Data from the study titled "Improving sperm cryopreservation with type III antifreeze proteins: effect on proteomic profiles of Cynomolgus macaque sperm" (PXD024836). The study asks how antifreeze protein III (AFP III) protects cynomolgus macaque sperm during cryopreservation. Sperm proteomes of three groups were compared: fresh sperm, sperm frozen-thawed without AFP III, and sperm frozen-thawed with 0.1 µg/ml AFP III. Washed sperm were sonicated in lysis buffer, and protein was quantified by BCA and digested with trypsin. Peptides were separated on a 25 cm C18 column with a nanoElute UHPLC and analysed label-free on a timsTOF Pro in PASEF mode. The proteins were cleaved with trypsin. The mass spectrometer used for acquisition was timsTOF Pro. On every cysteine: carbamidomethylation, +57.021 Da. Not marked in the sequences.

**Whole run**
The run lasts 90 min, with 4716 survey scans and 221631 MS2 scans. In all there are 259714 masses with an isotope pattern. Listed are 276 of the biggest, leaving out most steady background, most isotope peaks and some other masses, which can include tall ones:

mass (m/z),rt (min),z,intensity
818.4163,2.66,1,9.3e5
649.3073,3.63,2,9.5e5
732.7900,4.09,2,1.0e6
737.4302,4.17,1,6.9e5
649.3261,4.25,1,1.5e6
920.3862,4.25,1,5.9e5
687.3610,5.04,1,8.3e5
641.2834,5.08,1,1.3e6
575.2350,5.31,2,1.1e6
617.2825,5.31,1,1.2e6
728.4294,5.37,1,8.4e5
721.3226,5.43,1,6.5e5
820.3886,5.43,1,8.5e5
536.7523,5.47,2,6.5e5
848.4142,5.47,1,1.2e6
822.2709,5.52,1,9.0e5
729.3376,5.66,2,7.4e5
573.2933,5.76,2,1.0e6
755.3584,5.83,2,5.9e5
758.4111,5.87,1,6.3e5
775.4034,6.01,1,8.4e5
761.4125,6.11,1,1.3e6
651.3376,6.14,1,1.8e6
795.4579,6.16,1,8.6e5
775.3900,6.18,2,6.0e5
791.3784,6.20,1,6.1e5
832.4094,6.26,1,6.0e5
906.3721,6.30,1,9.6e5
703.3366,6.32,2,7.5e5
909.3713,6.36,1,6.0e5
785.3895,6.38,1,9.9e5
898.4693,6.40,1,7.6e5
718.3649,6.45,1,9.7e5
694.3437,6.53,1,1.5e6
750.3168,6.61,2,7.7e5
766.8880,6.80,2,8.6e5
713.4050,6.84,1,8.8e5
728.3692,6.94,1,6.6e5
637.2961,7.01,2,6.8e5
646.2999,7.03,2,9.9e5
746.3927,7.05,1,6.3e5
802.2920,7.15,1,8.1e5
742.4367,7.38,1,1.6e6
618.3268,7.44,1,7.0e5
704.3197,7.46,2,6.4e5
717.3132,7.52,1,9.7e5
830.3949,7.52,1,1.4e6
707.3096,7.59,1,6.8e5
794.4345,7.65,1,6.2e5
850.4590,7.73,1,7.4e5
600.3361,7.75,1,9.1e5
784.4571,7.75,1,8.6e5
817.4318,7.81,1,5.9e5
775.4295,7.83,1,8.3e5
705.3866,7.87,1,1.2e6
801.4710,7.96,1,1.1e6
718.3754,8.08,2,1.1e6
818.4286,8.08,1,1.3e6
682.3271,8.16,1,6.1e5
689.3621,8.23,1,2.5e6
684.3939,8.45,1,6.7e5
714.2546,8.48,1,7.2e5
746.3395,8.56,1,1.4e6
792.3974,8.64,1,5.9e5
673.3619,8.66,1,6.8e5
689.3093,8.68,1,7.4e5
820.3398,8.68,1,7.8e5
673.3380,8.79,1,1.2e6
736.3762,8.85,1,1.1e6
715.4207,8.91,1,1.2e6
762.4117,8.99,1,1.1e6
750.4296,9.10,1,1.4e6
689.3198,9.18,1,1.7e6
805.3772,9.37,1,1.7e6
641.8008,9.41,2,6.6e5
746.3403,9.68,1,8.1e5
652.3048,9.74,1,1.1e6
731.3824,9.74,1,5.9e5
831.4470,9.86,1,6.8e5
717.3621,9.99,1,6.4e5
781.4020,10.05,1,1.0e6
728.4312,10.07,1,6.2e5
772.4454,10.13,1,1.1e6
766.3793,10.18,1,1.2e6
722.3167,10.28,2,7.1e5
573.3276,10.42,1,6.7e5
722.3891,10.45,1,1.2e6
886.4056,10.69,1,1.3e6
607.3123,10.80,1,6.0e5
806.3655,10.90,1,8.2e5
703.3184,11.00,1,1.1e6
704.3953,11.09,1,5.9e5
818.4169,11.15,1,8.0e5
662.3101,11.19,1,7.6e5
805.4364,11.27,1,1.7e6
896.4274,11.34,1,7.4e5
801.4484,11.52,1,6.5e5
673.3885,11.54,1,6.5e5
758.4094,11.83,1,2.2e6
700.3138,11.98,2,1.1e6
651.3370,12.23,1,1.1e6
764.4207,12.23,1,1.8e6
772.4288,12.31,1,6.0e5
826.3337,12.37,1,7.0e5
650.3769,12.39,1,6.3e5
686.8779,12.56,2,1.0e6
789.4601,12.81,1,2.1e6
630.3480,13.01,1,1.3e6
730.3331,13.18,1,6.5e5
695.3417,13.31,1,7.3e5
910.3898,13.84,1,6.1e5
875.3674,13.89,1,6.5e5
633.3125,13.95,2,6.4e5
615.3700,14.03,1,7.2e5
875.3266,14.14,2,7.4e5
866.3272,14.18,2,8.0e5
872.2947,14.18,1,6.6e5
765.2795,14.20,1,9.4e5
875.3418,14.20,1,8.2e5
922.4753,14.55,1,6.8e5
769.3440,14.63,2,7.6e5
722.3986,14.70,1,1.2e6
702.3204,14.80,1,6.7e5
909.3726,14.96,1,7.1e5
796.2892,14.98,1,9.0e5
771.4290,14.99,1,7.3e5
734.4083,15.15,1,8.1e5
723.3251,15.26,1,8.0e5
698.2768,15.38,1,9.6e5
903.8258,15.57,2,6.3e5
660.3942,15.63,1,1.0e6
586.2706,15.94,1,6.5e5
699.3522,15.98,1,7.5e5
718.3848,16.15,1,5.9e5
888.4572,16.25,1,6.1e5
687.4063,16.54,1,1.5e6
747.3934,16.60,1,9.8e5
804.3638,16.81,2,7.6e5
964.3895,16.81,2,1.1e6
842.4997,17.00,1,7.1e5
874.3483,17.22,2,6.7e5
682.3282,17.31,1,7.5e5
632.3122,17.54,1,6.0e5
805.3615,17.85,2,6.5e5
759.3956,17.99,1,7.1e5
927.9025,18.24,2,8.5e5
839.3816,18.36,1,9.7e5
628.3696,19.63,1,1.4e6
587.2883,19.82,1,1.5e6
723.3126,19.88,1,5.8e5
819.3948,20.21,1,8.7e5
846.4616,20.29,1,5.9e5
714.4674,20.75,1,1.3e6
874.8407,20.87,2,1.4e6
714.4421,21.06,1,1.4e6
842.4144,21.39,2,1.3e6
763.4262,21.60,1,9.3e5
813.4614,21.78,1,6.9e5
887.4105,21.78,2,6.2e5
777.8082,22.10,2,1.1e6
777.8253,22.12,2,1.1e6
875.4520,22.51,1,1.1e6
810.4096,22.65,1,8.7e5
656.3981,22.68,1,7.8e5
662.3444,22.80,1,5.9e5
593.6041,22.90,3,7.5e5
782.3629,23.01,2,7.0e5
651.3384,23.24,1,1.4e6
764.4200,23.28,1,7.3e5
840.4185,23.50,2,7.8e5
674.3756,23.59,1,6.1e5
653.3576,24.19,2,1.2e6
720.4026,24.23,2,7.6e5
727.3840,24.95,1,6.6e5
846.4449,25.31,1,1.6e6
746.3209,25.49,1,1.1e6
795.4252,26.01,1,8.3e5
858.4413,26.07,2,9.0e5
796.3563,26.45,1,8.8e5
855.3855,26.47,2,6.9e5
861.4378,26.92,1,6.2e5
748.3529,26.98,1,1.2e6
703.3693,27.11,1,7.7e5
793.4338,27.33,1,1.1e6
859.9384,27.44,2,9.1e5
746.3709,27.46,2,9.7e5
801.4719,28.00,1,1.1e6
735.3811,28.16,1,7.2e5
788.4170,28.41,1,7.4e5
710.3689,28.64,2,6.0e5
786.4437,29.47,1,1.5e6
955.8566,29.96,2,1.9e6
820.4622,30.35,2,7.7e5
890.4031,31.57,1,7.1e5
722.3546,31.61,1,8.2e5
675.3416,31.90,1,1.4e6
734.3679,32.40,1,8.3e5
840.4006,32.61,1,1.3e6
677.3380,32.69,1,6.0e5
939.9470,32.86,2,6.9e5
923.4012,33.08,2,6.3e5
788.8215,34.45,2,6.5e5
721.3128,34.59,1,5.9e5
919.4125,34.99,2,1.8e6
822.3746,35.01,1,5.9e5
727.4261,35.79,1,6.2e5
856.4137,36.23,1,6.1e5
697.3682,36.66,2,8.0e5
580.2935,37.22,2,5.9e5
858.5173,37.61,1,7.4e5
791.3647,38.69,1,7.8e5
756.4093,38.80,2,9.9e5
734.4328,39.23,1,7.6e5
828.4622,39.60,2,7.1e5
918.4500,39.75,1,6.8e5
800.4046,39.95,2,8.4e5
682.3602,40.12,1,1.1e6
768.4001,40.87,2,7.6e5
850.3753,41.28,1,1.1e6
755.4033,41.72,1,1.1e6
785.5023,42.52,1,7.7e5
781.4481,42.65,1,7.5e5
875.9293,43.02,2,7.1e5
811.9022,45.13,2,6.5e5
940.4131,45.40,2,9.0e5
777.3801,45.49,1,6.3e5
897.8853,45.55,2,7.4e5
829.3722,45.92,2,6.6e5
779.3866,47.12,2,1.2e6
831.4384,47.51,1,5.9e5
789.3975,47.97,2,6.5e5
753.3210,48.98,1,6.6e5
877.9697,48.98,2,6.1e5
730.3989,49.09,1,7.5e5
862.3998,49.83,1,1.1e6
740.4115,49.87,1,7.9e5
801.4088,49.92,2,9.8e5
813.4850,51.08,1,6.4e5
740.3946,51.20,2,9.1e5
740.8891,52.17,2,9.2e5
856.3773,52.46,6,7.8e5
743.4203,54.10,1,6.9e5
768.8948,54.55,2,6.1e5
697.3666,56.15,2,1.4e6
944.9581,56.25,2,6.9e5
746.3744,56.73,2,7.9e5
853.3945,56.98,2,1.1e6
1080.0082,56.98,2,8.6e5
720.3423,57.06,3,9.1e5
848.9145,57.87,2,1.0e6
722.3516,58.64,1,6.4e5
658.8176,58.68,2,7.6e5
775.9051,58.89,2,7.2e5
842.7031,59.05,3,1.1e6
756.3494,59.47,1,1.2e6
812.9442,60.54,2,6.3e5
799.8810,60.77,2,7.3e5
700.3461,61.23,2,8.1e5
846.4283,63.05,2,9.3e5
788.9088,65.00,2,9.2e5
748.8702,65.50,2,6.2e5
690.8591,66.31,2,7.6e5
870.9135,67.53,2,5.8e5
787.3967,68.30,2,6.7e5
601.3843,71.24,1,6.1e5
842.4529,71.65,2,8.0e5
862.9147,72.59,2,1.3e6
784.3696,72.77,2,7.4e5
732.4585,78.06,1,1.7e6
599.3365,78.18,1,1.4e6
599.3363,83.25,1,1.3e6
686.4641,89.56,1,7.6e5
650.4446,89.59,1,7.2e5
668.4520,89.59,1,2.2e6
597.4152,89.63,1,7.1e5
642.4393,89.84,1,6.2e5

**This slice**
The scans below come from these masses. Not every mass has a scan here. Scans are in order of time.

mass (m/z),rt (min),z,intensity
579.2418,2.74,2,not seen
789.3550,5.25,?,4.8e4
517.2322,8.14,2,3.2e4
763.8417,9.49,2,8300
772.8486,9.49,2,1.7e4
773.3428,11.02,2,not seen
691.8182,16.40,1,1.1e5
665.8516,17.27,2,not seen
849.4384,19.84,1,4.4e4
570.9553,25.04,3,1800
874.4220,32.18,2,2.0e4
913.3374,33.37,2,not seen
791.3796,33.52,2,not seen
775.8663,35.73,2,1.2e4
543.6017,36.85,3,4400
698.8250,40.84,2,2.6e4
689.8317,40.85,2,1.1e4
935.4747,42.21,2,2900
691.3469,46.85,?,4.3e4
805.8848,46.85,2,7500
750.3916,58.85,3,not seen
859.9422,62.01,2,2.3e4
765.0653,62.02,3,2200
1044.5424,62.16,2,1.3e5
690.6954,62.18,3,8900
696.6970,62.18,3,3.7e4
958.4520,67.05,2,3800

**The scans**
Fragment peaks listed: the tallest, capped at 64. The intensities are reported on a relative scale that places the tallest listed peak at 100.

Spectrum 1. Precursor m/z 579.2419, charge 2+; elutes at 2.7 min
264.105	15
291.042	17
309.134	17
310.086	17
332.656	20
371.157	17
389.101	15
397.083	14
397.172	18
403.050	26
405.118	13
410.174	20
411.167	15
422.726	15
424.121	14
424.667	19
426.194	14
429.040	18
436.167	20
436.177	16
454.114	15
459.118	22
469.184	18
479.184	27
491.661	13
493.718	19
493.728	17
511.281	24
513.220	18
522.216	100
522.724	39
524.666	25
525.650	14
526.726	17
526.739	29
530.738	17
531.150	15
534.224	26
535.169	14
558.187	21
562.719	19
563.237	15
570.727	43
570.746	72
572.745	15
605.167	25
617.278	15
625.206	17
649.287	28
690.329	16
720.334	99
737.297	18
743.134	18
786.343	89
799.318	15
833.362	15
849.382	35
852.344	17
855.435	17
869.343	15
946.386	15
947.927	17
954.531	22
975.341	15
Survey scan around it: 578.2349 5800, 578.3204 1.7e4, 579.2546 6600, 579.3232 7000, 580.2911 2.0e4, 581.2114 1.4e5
Best hit: NPCHN(+0.98)GGLCK, probability 30%
Matched peaks: y6 = 649.287, y7 = 786.343, y8 = 946.386, y9^2+ = 522.216, precursor-NH3^2+ = 570.727

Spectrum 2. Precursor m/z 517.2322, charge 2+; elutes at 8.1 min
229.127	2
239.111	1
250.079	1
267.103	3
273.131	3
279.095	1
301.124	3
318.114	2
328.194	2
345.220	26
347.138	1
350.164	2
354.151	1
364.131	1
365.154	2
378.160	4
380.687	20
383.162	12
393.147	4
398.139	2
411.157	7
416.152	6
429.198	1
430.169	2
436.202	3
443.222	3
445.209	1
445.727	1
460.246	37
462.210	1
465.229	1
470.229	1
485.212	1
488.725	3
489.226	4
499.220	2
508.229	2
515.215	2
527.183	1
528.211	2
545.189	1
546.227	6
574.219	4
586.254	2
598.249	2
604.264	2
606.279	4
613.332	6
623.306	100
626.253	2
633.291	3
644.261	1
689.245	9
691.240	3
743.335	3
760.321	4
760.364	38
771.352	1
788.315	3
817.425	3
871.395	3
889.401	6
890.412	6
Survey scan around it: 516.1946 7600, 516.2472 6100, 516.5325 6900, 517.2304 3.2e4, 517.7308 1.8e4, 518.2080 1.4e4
Best hit: GSEHYDVAR, probability 99%
Matched peaks: y3 = 345.220, y4 = 460.246, y5 = 623.306, y6 = 760.364, y6^2+ = 380.687, y7 = 889.401, y7^2+ = 445.209, y8^2+ = 488.725, b4 = 411.157, b5 = 574.219, b6 = 689.245, b7 = 788.315, y2-NH3 = 229.127, y3-NH3 = 328.194, y4-NH3 = 443.222, y5-NH3 = 606.279, y6-NH3 = 743.335, y7-H2O = 871.395, y7-H2O^2+ = 436.202, b4-H2O = 393.147, a4 = 383.162, a5 = 546.227, a7 = 760.321, precursor-H2O^2+ = 508.229, internal EH-CO = 239.111, internal EH = 267.103, internal HY-CO = 273.131, internal YD = 279.095, internal HY = 301.124, internal YDV = 378.160, internal HYD = 416.152, internal EHY = 430.169, internal EHYD = 545.189, y7 M+1 = 890.412

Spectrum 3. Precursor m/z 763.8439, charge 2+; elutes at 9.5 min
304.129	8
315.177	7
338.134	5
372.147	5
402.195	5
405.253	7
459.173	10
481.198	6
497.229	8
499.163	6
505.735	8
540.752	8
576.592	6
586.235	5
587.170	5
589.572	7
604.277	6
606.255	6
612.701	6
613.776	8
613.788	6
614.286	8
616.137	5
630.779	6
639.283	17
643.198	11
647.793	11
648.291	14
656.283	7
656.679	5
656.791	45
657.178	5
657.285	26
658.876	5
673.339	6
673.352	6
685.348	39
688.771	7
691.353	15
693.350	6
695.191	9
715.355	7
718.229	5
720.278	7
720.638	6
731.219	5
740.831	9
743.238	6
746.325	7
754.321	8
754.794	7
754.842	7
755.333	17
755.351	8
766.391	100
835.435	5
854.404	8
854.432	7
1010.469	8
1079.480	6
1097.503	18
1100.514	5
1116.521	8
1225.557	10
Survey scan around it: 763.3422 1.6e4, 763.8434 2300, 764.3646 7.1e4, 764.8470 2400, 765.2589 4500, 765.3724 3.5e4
Best hit: unknown

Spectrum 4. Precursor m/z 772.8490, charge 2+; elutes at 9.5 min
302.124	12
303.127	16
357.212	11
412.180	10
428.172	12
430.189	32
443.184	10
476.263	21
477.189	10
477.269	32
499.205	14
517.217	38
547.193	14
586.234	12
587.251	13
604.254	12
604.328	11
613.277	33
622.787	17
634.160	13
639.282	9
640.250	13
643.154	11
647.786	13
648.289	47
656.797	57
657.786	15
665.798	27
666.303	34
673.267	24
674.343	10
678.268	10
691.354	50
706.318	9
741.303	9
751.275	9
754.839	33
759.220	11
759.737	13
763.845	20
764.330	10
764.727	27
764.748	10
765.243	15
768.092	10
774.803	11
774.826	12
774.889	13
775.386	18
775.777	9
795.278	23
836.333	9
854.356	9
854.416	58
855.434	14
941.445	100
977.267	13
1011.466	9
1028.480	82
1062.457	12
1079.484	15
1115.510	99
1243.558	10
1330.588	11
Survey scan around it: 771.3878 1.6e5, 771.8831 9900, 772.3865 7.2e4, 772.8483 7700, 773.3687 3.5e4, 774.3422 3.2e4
Best hit: DVSQSSSYSQTEVK, probability 99%
Matched peaks: y4 = 476.263, y5 = 604.328, y6 = 691.354, y7 = 854.416, y8 = 941.445, y9 = 1028.480, y10 = 1115.510, y11 = 1243.558, y12 = 1330.588, y12^2+ = 665.798, b4 = 430.189, b5 = 517.217, b6 = 604.254, b8 = 854.356, y3-H2O = 357.212, y6-NH3 = 674.343, y9-NH3 = 1011.466, y11-H2O^2+ = 613.277, y12-H2O^2+ = 656.797, y13-H2O^2+ = 706.318, b4-H2O = 412.180, b5-H2O = 499.205, b6-H2O = 586.234, b7-H2O = 673.267, b8-H2O = 836.333, precursor-H2O^2+ = 763.845, precursor-NH3^2+ = 764.330, internal SQS = 303.127, y12^2+ M+1 = 666.303

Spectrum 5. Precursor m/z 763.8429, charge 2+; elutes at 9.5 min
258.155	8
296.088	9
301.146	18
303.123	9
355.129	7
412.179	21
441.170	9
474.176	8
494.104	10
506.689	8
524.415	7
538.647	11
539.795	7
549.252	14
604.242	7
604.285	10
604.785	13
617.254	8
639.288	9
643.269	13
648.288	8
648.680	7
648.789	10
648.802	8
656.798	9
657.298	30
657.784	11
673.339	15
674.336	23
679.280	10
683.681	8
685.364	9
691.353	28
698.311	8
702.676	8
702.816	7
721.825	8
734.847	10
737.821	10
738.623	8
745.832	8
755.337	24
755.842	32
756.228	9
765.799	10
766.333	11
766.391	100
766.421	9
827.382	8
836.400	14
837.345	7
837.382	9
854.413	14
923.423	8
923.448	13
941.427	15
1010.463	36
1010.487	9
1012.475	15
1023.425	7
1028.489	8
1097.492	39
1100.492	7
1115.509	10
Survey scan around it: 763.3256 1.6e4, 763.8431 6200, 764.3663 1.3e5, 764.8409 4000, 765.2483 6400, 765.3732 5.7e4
Best hit: unidentified

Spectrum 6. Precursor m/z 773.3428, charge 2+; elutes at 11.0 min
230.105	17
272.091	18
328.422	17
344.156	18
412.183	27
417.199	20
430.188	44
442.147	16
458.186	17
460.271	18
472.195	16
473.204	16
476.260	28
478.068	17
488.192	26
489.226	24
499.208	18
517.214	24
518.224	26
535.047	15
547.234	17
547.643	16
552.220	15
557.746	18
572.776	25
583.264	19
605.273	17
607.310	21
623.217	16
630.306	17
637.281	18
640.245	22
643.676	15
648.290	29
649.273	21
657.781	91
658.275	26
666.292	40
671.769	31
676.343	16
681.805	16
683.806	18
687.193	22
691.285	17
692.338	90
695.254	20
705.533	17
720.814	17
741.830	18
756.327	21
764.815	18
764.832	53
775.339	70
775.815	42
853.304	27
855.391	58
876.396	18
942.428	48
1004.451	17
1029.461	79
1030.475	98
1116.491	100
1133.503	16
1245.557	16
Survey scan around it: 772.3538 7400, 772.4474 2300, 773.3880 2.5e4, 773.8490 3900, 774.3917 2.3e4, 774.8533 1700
Relative to scan 4, this peptide measures about 0.99 Da heavier. Recurring here: that scan's b4 and b5. Moved by the same mass: scan 4's y6 to 692.338, y7 to 855.391, y8 to 942.428, y9 to 1029.461, y10 to 1116.491.
Best hit: DVSQSSSYSQ(+0.98)TEVK, probability 85%
Matched peaks: y6 = 692.338, y7 = 855.391, y8 = 942.428, y9 = 1029.461, y10 = 1116.491, y12^2+ = 666.292, b4 = 430.188, b5 = 517.214, b7 = 691.285, y12-NH3^2+ = 657.781, b5-H2O = 499.208, a5 = 489.226, precursor-NH3^2+ = 764.832

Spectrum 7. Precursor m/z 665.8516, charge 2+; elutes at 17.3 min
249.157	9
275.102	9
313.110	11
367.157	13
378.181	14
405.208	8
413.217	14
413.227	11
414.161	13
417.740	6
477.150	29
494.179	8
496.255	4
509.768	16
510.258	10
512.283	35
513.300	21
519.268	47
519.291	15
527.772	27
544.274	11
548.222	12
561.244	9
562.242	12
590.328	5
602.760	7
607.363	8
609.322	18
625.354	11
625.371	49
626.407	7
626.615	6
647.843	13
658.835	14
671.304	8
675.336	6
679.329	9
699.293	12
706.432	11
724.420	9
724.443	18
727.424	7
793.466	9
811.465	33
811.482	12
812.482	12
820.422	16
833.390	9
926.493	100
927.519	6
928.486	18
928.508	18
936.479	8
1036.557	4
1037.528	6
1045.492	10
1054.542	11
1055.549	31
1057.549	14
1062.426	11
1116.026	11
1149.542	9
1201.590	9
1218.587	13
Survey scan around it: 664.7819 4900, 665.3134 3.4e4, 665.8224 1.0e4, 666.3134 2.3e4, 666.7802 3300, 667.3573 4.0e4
Best hit: LYQDSVLVHTR, probability 99%
Matched peaks: y3 = 413.227, y5 = 625.371, y6 = 724.443, y7 = 811.482, y8 = 926.493, y10^2+ = 609.322, b3 = 405.208, b9 = 1055.549, y5-H2O = 607.363, y6-H2O = 706.432, y7-H2O = 793.466, y9-H2O = 1036.557, b9-H2O = 1037.528, b9-H2O^2+ = 519.268, a2 = 249.157, y7 M+1 = 812.482

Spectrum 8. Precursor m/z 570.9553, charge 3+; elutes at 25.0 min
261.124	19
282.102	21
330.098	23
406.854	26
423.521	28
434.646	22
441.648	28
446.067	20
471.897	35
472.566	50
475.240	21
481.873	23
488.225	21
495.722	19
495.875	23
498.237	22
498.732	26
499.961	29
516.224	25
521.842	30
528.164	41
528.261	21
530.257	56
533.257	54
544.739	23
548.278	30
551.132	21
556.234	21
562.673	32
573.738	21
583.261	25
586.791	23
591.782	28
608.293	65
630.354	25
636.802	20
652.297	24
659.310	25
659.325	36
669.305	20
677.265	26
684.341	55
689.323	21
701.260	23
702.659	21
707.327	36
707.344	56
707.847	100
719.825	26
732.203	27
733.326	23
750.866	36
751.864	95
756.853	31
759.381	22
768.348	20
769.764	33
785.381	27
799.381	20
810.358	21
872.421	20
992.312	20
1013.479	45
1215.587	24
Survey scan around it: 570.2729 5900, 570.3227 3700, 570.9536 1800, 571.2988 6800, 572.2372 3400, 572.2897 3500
Best hit: IPSPTTTDLTHQNTGK, probability 90%
Matched peaks: y6 = 684.341, y7 = 785.381, y9 = 1013.479, y11 = 1215.587, y11^2+ = 608.293, y13^2+ = 707.344, y13^3+ = 471.897, y14^2+ = 750.866, y15^2+ = 799.381, y15^3+ = 533.257, y5-NH3 = 530.257, y7-NH3 = 768.348, y9-H2O^2+ = 498.237, y9-NH3^2+ = 498.732

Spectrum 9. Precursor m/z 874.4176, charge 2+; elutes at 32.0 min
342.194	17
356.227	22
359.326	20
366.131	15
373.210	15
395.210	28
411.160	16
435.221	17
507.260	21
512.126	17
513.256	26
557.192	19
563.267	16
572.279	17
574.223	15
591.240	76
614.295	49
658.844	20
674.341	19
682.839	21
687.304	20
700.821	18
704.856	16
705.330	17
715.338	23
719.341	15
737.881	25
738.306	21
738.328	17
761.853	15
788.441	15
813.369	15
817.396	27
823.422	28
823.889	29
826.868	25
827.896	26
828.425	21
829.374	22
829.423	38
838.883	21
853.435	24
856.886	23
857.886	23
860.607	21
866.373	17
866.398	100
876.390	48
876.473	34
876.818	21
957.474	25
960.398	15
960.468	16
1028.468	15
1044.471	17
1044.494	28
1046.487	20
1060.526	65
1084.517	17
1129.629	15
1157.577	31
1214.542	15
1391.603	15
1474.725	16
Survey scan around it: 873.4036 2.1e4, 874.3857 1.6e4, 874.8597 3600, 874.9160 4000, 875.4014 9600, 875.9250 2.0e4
Best hit: NAGANYLSETLTSHNR, probability 90%
Matched peaks: y4 = 513.256, y5 = 614.295, y7 = 828.425, y8 = 957.474, y9 = 1044.494, y10 = 1157.577, y15^2+ = 817.396, b6 = 591.240, b5-NH3 = 411.160, b6-NH3 = 574.223, b7-NH3 = 687.304

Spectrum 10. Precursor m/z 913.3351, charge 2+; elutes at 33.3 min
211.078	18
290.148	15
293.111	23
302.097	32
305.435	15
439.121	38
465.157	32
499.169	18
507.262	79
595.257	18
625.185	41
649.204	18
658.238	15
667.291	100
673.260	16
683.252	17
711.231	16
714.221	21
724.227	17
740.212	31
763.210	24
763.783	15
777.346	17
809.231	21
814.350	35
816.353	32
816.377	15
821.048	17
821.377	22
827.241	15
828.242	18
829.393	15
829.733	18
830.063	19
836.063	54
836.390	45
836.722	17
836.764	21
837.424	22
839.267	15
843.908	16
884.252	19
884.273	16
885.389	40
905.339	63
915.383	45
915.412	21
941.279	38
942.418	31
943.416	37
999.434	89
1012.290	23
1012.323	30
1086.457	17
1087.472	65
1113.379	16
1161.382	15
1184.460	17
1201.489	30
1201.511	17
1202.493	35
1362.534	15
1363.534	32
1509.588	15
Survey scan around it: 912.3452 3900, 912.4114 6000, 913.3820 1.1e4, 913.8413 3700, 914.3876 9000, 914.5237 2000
Best hit: DGEYCDSGGAFCFQGR, probability 99%
Matched peaks: y4 = 507.262, y5 = 667.291, y6 = 814.350, y7 = 885.389, y8 = 942.418, y9 = 999.434, y10 = 1086.457, y11 = 1201.511, b3 = 302.097, b4 = 465.157, b5 = 625.185, b6 = 740.212, b7 = 827.241, b8 = 884.273, b9 = 941.279, b10 = 1012.323, y11-NH3 = 1184.460, b7-H2O = 809.231, internal YCD = 439.121, y8 M+1 = 943.416

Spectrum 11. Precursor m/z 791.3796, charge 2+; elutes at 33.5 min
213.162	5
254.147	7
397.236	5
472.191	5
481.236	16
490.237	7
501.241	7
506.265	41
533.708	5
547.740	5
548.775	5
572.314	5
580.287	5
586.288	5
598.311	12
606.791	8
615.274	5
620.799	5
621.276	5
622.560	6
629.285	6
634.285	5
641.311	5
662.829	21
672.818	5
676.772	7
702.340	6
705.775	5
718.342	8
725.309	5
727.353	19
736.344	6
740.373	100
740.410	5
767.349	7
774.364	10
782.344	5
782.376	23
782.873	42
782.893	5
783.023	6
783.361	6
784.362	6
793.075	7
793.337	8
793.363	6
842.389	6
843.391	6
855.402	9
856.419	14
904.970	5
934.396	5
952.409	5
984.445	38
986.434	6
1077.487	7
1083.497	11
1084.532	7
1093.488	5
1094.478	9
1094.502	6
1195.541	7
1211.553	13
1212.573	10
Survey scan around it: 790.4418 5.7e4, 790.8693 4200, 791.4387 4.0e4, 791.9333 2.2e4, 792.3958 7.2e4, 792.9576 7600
Best hit: EQLQVEDPHPSFR, probability 80%
Matched peaks: y4 = 506.265, y6 = 740.373, y7 = 855.402, y8 = 984.445, y9 = 1083.497, y10 = 1211.553, y11^2+ = 662.829, b5 = 598.311, b6 = 727.353, b7 = 842.389, y12-NH3^2+ = 718.342, b4-H2O = 481.236, precursor-H2O^2+ = 782.376, precursor-NH3^2+ = 782.873, b7 M+1 = 843.391

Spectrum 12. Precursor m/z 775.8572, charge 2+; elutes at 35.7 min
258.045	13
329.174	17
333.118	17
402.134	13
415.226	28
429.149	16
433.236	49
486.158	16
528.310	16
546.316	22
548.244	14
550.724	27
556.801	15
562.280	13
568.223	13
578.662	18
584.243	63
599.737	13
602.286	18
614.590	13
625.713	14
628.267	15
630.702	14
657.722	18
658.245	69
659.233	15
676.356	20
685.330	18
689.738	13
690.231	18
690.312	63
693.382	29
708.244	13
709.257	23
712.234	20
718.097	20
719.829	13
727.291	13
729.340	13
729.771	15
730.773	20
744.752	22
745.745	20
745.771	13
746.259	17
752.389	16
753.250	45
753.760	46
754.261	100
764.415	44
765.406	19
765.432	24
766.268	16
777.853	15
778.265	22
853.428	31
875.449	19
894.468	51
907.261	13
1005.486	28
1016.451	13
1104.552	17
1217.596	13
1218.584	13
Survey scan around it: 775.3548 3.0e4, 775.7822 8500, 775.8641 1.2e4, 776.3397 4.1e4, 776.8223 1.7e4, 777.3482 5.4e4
Best hit: none found

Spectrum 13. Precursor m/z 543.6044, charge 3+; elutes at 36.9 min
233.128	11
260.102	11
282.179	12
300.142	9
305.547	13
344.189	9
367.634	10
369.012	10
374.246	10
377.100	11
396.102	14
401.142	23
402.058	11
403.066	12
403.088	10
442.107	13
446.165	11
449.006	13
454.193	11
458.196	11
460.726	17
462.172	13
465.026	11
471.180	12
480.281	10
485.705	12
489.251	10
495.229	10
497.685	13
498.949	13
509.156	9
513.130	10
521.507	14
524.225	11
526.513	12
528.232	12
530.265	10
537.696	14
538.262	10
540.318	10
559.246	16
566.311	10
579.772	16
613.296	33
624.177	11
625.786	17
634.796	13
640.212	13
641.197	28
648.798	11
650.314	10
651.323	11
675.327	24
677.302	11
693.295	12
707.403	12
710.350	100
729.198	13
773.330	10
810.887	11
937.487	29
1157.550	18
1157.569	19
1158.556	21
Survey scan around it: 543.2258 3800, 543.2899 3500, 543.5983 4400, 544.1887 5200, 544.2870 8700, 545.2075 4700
Best hit: PVFQGYNLPHATER, probability 55%
Matched peaks: y5 = 613.296, y6 = 710.350, y8 = 937.487, y10 = 1157.569, y8-NH3^2+ = 460.726, y11-NH3^2+ = 634.796, b6-NH3 = 675.327

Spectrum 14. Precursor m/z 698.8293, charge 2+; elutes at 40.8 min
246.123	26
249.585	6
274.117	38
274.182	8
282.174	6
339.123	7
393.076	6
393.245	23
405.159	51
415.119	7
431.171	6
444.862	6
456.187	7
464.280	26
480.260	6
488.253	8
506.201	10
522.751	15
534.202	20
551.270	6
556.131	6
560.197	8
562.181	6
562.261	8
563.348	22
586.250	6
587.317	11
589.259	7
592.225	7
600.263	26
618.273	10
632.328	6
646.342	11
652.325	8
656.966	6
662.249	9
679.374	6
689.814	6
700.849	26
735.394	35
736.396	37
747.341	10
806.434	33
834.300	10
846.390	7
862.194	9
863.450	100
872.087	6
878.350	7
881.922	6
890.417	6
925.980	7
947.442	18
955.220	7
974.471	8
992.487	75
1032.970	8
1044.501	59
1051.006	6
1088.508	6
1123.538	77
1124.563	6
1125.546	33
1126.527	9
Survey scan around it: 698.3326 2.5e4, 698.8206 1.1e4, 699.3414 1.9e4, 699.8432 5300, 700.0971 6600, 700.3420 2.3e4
Best hit: CLMEGAGDVAFVK, probability 99%
Matched peaks: y3 = 393.245, y4 = 464.280, y5 = 563.348, y7 = 735.394, y8 = 806.434, y9 = 863.450, y10 = 992.487, y11 = 1123.538, y11^2+ = 562.261, b2 = 274.117, b3 = 405.159, b4 = 534.202, b6 = 662.249, b8 = 834.300, y10-H2O = 974.471, a2 = 246.123, a4 = 506.201, precursor-H2O^2+ = 689.814

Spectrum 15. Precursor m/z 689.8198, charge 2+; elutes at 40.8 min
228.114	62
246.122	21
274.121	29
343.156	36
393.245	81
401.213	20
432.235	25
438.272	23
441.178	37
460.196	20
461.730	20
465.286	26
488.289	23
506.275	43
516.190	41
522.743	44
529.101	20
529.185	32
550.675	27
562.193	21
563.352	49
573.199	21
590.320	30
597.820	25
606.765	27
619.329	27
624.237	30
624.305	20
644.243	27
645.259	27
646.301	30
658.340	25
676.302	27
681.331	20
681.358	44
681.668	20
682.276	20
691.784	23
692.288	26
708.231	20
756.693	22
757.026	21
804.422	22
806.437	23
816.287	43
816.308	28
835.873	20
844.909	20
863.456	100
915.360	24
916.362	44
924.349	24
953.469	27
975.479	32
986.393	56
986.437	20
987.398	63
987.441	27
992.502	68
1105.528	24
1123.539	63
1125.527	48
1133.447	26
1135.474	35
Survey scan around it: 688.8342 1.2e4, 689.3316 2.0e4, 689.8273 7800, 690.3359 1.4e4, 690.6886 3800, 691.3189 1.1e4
Best hit: no reliable match

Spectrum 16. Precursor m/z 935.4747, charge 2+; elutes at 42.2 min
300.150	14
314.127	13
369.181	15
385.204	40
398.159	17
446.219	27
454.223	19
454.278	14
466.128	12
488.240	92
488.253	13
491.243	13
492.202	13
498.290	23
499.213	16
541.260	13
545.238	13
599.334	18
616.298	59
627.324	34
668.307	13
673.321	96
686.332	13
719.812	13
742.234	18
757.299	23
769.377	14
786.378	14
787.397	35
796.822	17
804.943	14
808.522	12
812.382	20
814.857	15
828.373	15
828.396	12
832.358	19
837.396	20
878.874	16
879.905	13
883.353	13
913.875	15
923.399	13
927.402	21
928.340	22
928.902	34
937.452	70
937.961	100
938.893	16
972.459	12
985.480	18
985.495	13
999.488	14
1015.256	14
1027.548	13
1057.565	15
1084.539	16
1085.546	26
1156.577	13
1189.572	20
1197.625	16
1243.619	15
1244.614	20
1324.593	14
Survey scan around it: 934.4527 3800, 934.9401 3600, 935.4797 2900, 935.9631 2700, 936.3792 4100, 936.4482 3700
Best hit: VVADLESEQLLGQPESR, probability 99%
Matched peaks: y4 = 488.240, y5 = 616.298, y6 = 673.321, y9 = 1027.548, y10 = 1156.577, y11 = 1243.619, b4 = 385.204, b5 = 498.290, b6 = 627.324, b10 = 1084.539, b11 = 1197.625, y7-NH3 = 769.377, a6 = 599.334, internal ADL = 300.150, y11 M+1 = 1244.614

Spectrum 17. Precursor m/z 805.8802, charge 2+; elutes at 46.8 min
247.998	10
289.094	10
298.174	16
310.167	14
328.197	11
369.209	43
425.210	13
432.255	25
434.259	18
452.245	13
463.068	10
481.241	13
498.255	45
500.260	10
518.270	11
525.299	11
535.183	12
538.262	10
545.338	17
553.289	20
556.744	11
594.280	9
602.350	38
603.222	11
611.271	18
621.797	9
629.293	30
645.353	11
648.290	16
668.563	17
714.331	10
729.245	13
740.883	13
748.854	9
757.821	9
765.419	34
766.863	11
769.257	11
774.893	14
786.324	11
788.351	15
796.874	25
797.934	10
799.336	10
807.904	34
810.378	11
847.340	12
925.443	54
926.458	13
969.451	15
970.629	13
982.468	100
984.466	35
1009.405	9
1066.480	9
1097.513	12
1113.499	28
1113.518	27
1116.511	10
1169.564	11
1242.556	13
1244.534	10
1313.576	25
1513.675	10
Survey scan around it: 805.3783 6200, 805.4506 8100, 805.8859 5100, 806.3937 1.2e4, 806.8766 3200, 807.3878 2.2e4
Best hit: PSLAEMGCYGLGVTR, probability 99%
Matched peaks: y4 = 432.255, y5 = 545.338, y6 = 602.350, y7 = 765.419, y8 = 925.443, y9 = 982.468, y10 = 1113.518, y11 = 1242.556, y12 = 1313.576, b3 = 298.174, b4 = 369.209, b5 = 498.255, b6 = 629.293, b9 = 1009.405, y12-H2O^2+ = 648.290, y14-NH3^2+ = 748.854, b6-H2O = 611.271, precursor-H2O^2+ = 796.874

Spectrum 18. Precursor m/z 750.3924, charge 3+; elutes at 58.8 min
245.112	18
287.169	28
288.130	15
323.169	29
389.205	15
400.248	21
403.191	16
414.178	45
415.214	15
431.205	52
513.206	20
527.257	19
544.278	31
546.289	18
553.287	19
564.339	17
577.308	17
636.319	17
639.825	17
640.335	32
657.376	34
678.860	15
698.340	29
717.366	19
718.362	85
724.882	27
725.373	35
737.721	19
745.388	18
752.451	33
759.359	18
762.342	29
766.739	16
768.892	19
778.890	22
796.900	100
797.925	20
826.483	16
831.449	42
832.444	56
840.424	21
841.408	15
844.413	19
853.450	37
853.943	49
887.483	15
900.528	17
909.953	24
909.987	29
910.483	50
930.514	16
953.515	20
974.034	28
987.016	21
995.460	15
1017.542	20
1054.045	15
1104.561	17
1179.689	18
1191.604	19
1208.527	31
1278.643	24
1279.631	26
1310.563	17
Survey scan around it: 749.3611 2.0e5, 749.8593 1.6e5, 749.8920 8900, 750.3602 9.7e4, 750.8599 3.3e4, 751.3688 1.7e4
Best hit: (+43.01)-VCKILGSGISSSSVLHGMVFK, probability 70%; VCK(+43.01)ILGSGISSSSVLHGMVFK, probability 20%
Matched peaks for the leading candidate: y6 = 718.362, y7 = 831.449, y8 = 930.514, y9 = 1017.542, y10 = 1104.561, y11 = 1191.604, y12 = 1278.643, y12^2+ = 639.825, y14^2+ = 724.882, y16^2+ = 796.900, y17^2+ = 853.450, y18^2+ = 909.987, y19^2+ = 974.034, y20^2+ = 1054.045, b3 = 431.205, b5 = 657.376, y10-NH3^2+ = 544.278, b3-NH3 = 414.178, b4-NH3 = 527.257, b5-NH3 = 640.335, b8-H2O = 840.424, b8-NH3 = 841.408, b9-H2O = 953.515, y18^2+ M+1 = 910.483

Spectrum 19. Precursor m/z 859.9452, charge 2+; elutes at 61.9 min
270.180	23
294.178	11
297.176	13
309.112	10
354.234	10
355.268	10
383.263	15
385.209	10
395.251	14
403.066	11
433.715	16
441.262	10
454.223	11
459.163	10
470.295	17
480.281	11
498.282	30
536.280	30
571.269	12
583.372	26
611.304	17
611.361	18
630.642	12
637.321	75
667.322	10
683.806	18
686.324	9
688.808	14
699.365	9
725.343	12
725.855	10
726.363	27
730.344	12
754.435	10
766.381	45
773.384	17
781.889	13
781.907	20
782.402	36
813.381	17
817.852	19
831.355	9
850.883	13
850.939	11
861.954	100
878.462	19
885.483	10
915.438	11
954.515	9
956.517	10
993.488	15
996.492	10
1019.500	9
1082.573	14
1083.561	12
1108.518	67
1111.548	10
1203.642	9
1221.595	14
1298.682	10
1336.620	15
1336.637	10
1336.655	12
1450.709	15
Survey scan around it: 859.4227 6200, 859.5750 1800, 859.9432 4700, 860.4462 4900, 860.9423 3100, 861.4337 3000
Best hit: GVLLDIDDLQTNQFK, probability 99%
Matched peaks: y2 = 294.178, y4 = 536.280, y5 = 637.321, y7 = 878.462, y8 = 993.488, y9 = 1108.518, y10 = 1221.595, y10^2+ = 611.304, y11 = 1336.637, y13^2+ = 781.907, b3 = 270.180, b4 = 383.263, b5 = 498.282, b6 = 611.361, b9 = 954.515, b10 = 1082.573, y13-NH3^2+ = 773.384, b5-H2O = 480.281, a4 = 355.268, a5 = 470.295, precursor-H2O^2+ = 850.939, y13^2+ M+1 = 782.402

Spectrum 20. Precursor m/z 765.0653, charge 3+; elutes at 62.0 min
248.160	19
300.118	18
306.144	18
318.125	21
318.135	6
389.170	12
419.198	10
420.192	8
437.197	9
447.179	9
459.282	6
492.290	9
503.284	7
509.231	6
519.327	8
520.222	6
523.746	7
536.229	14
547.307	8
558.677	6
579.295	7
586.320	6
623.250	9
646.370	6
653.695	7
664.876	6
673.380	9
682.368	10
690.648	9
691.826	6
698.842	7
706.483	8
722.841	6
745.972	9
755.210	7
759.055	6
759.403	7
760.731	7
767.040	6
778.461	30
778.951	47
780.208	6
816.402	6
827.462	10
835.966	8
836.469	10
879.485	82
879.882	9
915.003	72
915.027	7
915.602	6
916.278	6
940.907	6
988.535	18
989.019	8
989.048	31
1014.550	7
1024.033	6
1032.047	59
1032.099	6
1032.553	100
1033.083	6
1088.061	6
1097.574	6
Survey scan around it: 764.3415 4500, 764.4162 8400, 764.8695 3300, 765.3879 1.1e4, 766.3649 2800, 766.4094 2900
Best hit: TESFASDPILYRPVAVALDTK, probability 90%
Matched peaks: y2 = 248.160, y5 = 547.307, y6 = 646.370, y12^2+ = 673.380, y14^2+ = 778.461, y15^2+ = 835.966, y16^2+ = 879.485, y17^2+ = 915.003, y18^2+ = 988.535, y19^2+ = 1032.047, b3 = 318.125, b5 = 536.229, b6 = 623.250, y12-NH3^2+ = 664.876, y15-NH3^2+ = 827.462, y20-NH3^2+ = 1088.061, b3-H2O = 300.118, b4-H2O = 447.179, precursor-H2O^3+ = 759.055, precursor-NH3^3+ = 759.403, internal SFA = 306.144, y15^2+ M+1 = 836.469, y19^2+ M+1 = 1032.553

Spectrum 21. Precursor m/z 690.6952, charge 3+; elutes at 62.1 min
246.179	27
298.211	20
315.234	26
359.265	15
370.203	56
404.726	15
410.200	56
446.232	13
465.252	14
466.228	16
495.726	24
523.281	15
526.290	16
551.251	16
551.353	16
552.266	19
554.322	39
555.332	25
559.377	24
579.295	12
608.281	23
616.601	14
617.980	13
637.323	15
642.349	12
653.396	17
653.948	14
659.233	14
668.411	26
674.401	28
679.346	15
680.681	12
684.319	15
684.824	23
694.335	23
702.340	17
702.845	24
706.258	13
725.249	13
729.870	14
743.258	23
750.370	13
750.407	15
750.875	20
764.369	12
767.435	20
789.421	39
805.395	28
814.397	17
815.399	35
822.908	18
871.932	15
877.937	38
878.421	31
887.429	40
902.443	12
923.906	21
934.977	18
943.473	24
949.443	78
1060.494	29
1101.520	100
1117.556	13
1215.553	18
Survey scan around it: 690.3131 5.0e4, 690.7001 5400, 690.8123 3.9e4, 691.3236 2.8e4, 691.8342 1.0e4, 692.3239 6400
Best hit: AILQQLGLNST(-18.01)CDDSILVK, probability 50%; AILQQLGLNS(-18.01)TCDDSILVK, probability 35%
Matched peaks for the leading candidate: y2 = 246.179, y3 = 359.265, y5 = 559.377, y6 = 674.401, y7 = 789.421, y8 = 949.443, y13^2+ = 702.340, y15^2+ = 822.908, y17^2+ = 943.473, b3 = 298.211, b5 = 554.322, y8-H2O^2+ = 466.228, y10-H2O = 1101.520, y10-H2O^2+ = 551.251, y11-H2O = 1215.553, y11-H2O^2+ = 608.281, y14-NH3^2+ = 750.370, y15-NH3^2+ = 814.397, y16-H2O^2+ = 877.937, y16-NH3^2+ = 878.421, y17-NH3^2+ = 934.977, internal LQQ = 370.203, y13^2+ M+1 = 702.845, y14-NH3^2+ M+1 = 750.875

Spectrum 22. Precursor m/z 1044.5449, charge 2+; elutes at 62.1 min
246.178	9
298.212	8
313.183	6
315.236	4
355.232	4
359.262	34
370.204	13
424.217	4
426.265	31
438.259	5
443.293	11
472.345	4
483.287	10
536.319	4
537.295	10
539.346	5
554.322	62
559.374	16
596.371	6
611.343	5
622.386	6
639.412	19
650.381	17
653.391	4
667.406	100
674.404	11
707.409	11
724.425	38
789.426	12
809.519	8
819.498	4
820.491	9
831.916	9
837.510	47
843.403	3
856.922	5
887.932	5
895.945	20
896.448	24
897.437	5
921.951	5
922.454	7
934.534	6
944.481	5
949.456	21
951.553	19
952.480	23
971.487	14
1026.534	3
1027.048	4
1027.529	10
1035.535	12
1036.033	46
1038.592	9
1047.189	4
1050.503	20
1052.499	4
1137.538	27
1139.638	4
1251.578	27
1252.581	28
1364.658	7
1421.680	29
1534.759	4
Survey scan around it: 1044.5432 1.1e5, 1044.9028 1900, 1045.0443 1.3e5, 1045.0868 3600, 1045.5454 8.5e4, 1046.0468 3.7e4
Best hit: AILQQLGLNSTCDDSILVK, probability 99%
Matched peaks: y2 = 246.178, y3 = 359.262, y4 = 472.345, y5 = 559.374, y6 = 674.404, y7 = 789.426, y8 = 949.456, y9 = 1050.503, y10 = 1137.538, y11 = 1251.578, y12 = 1364.658, y13 = 1421.680, y14 = 1534.759, y15^2+ = 831.916, y16^2+ = 895.945, y17^2+ = 952.480, b3 = 298.212, b4 = 426.265, b5 = 554.322, b6 = 667.406, b7 = 724.425, b8 = 837.510, b9 = 951.553, b10 = 1038.592, b11 = 1139.638, b5-H2O = 536.319, b5-NH3 = 537.295, b6-NH3 = 650.381, b7-NH3 = 707.409, b8-H2O = 819.498, b8-NH3 = 820.491, b9-NH3 = 934.534, a6 = 639.412, a8 = 809.519, precursor-H2O^2+ = 1035.535, precursor-NH3^2+ = 1036.033, internal ILQ = 355.232, internal LQQ = 370.204, internal ILQQ = 483.287, y16^2+ M+1 = 896.448, y11 M+1 = 1252.581

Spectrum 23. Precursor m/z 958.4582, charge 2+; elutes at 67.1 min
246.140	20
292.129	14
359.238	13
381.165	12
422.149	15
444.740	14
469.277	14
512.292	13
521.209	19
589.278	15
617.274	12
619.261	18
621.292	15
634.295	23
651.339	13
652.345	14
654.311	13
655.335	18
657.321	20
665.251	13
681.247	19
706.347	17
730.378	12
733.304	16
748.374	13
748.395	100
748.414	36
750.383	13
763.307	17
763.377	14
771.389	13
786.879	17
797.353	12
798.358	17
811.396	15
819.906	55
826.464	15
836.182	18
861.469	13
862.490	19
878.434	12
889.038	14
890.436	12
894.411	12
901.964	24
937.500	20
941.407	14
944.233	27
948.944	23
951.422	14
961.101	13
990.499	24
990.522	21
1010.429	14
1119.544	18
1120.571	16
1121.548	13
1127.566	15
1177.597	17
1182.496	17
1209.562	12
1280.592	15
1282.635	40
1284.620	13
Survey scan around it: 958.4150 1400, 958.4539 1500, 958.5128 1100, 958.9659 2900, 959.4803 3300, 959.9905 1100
Best hit: MFLNQYEELPYEALR, probability 99%
Matched peaks: y3 = 359.238, y5 = 651.339, y6 = 748.395, y7 = 861.469, y8 = 990.522, y9 = 1119.544, y10 = 1282.635, b5 = 634.295, b6 = 797.353, y6-H2O = 730.378, b5-NH3 = 617.274, internal YEE = 422.149

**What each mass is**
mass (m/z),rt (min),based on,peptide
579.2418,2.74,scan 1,NPCHN(+0.98)GGLCK (only a guess)
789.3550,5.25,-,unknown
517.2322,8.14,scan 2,GSEHYDVAR
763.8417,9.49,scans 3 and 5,unknown
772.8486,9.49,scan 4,DVSQSSSYSQTEVK
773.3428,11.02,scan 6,DVSQSSSYSQ(+0.98)TEVK
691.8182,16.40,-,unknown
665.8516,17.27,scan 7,LYQDSVLVHTR
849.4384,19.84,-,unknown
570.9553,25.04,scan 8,IPSPTTTDLTHQNTGK
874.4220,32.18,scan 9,NAGANYLSETLTSHNR
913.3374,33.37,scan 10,DGEYCDSGGAFCFQGR
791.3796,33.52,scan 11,EQLQVEDPHPSFR (uncertain)
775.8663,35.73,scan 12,unknown
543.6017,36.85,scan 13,PVFQGYNLPHATER (uncertain)
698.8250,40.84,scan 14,CLMEGAGDVAFVK
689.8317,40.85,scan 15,unknown
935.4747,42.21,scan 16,VVADLESEQLLGQPESR
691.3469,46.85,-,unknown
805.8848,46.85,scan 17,PSLAEMGCYGLGVTR
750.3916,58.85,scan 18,(+43.01)-VCKILGSGISSSSVLHGMVFK (site uncertain)
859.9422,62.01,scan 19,GVLLDIDDLQTNQFK
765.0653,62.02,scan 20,TESFASDPILYRPVAVALDTK
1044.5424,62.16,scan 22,AILQQLGLNSTCDDSILVK
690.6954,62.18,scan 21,AILQQLGLNST(-18.01)CDDSILVK (site uncertain)
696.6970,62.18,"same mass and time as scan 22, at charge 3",AILQQLGLNSTCDDSILVK
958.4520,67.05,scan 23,MFLNQYEELPYEALR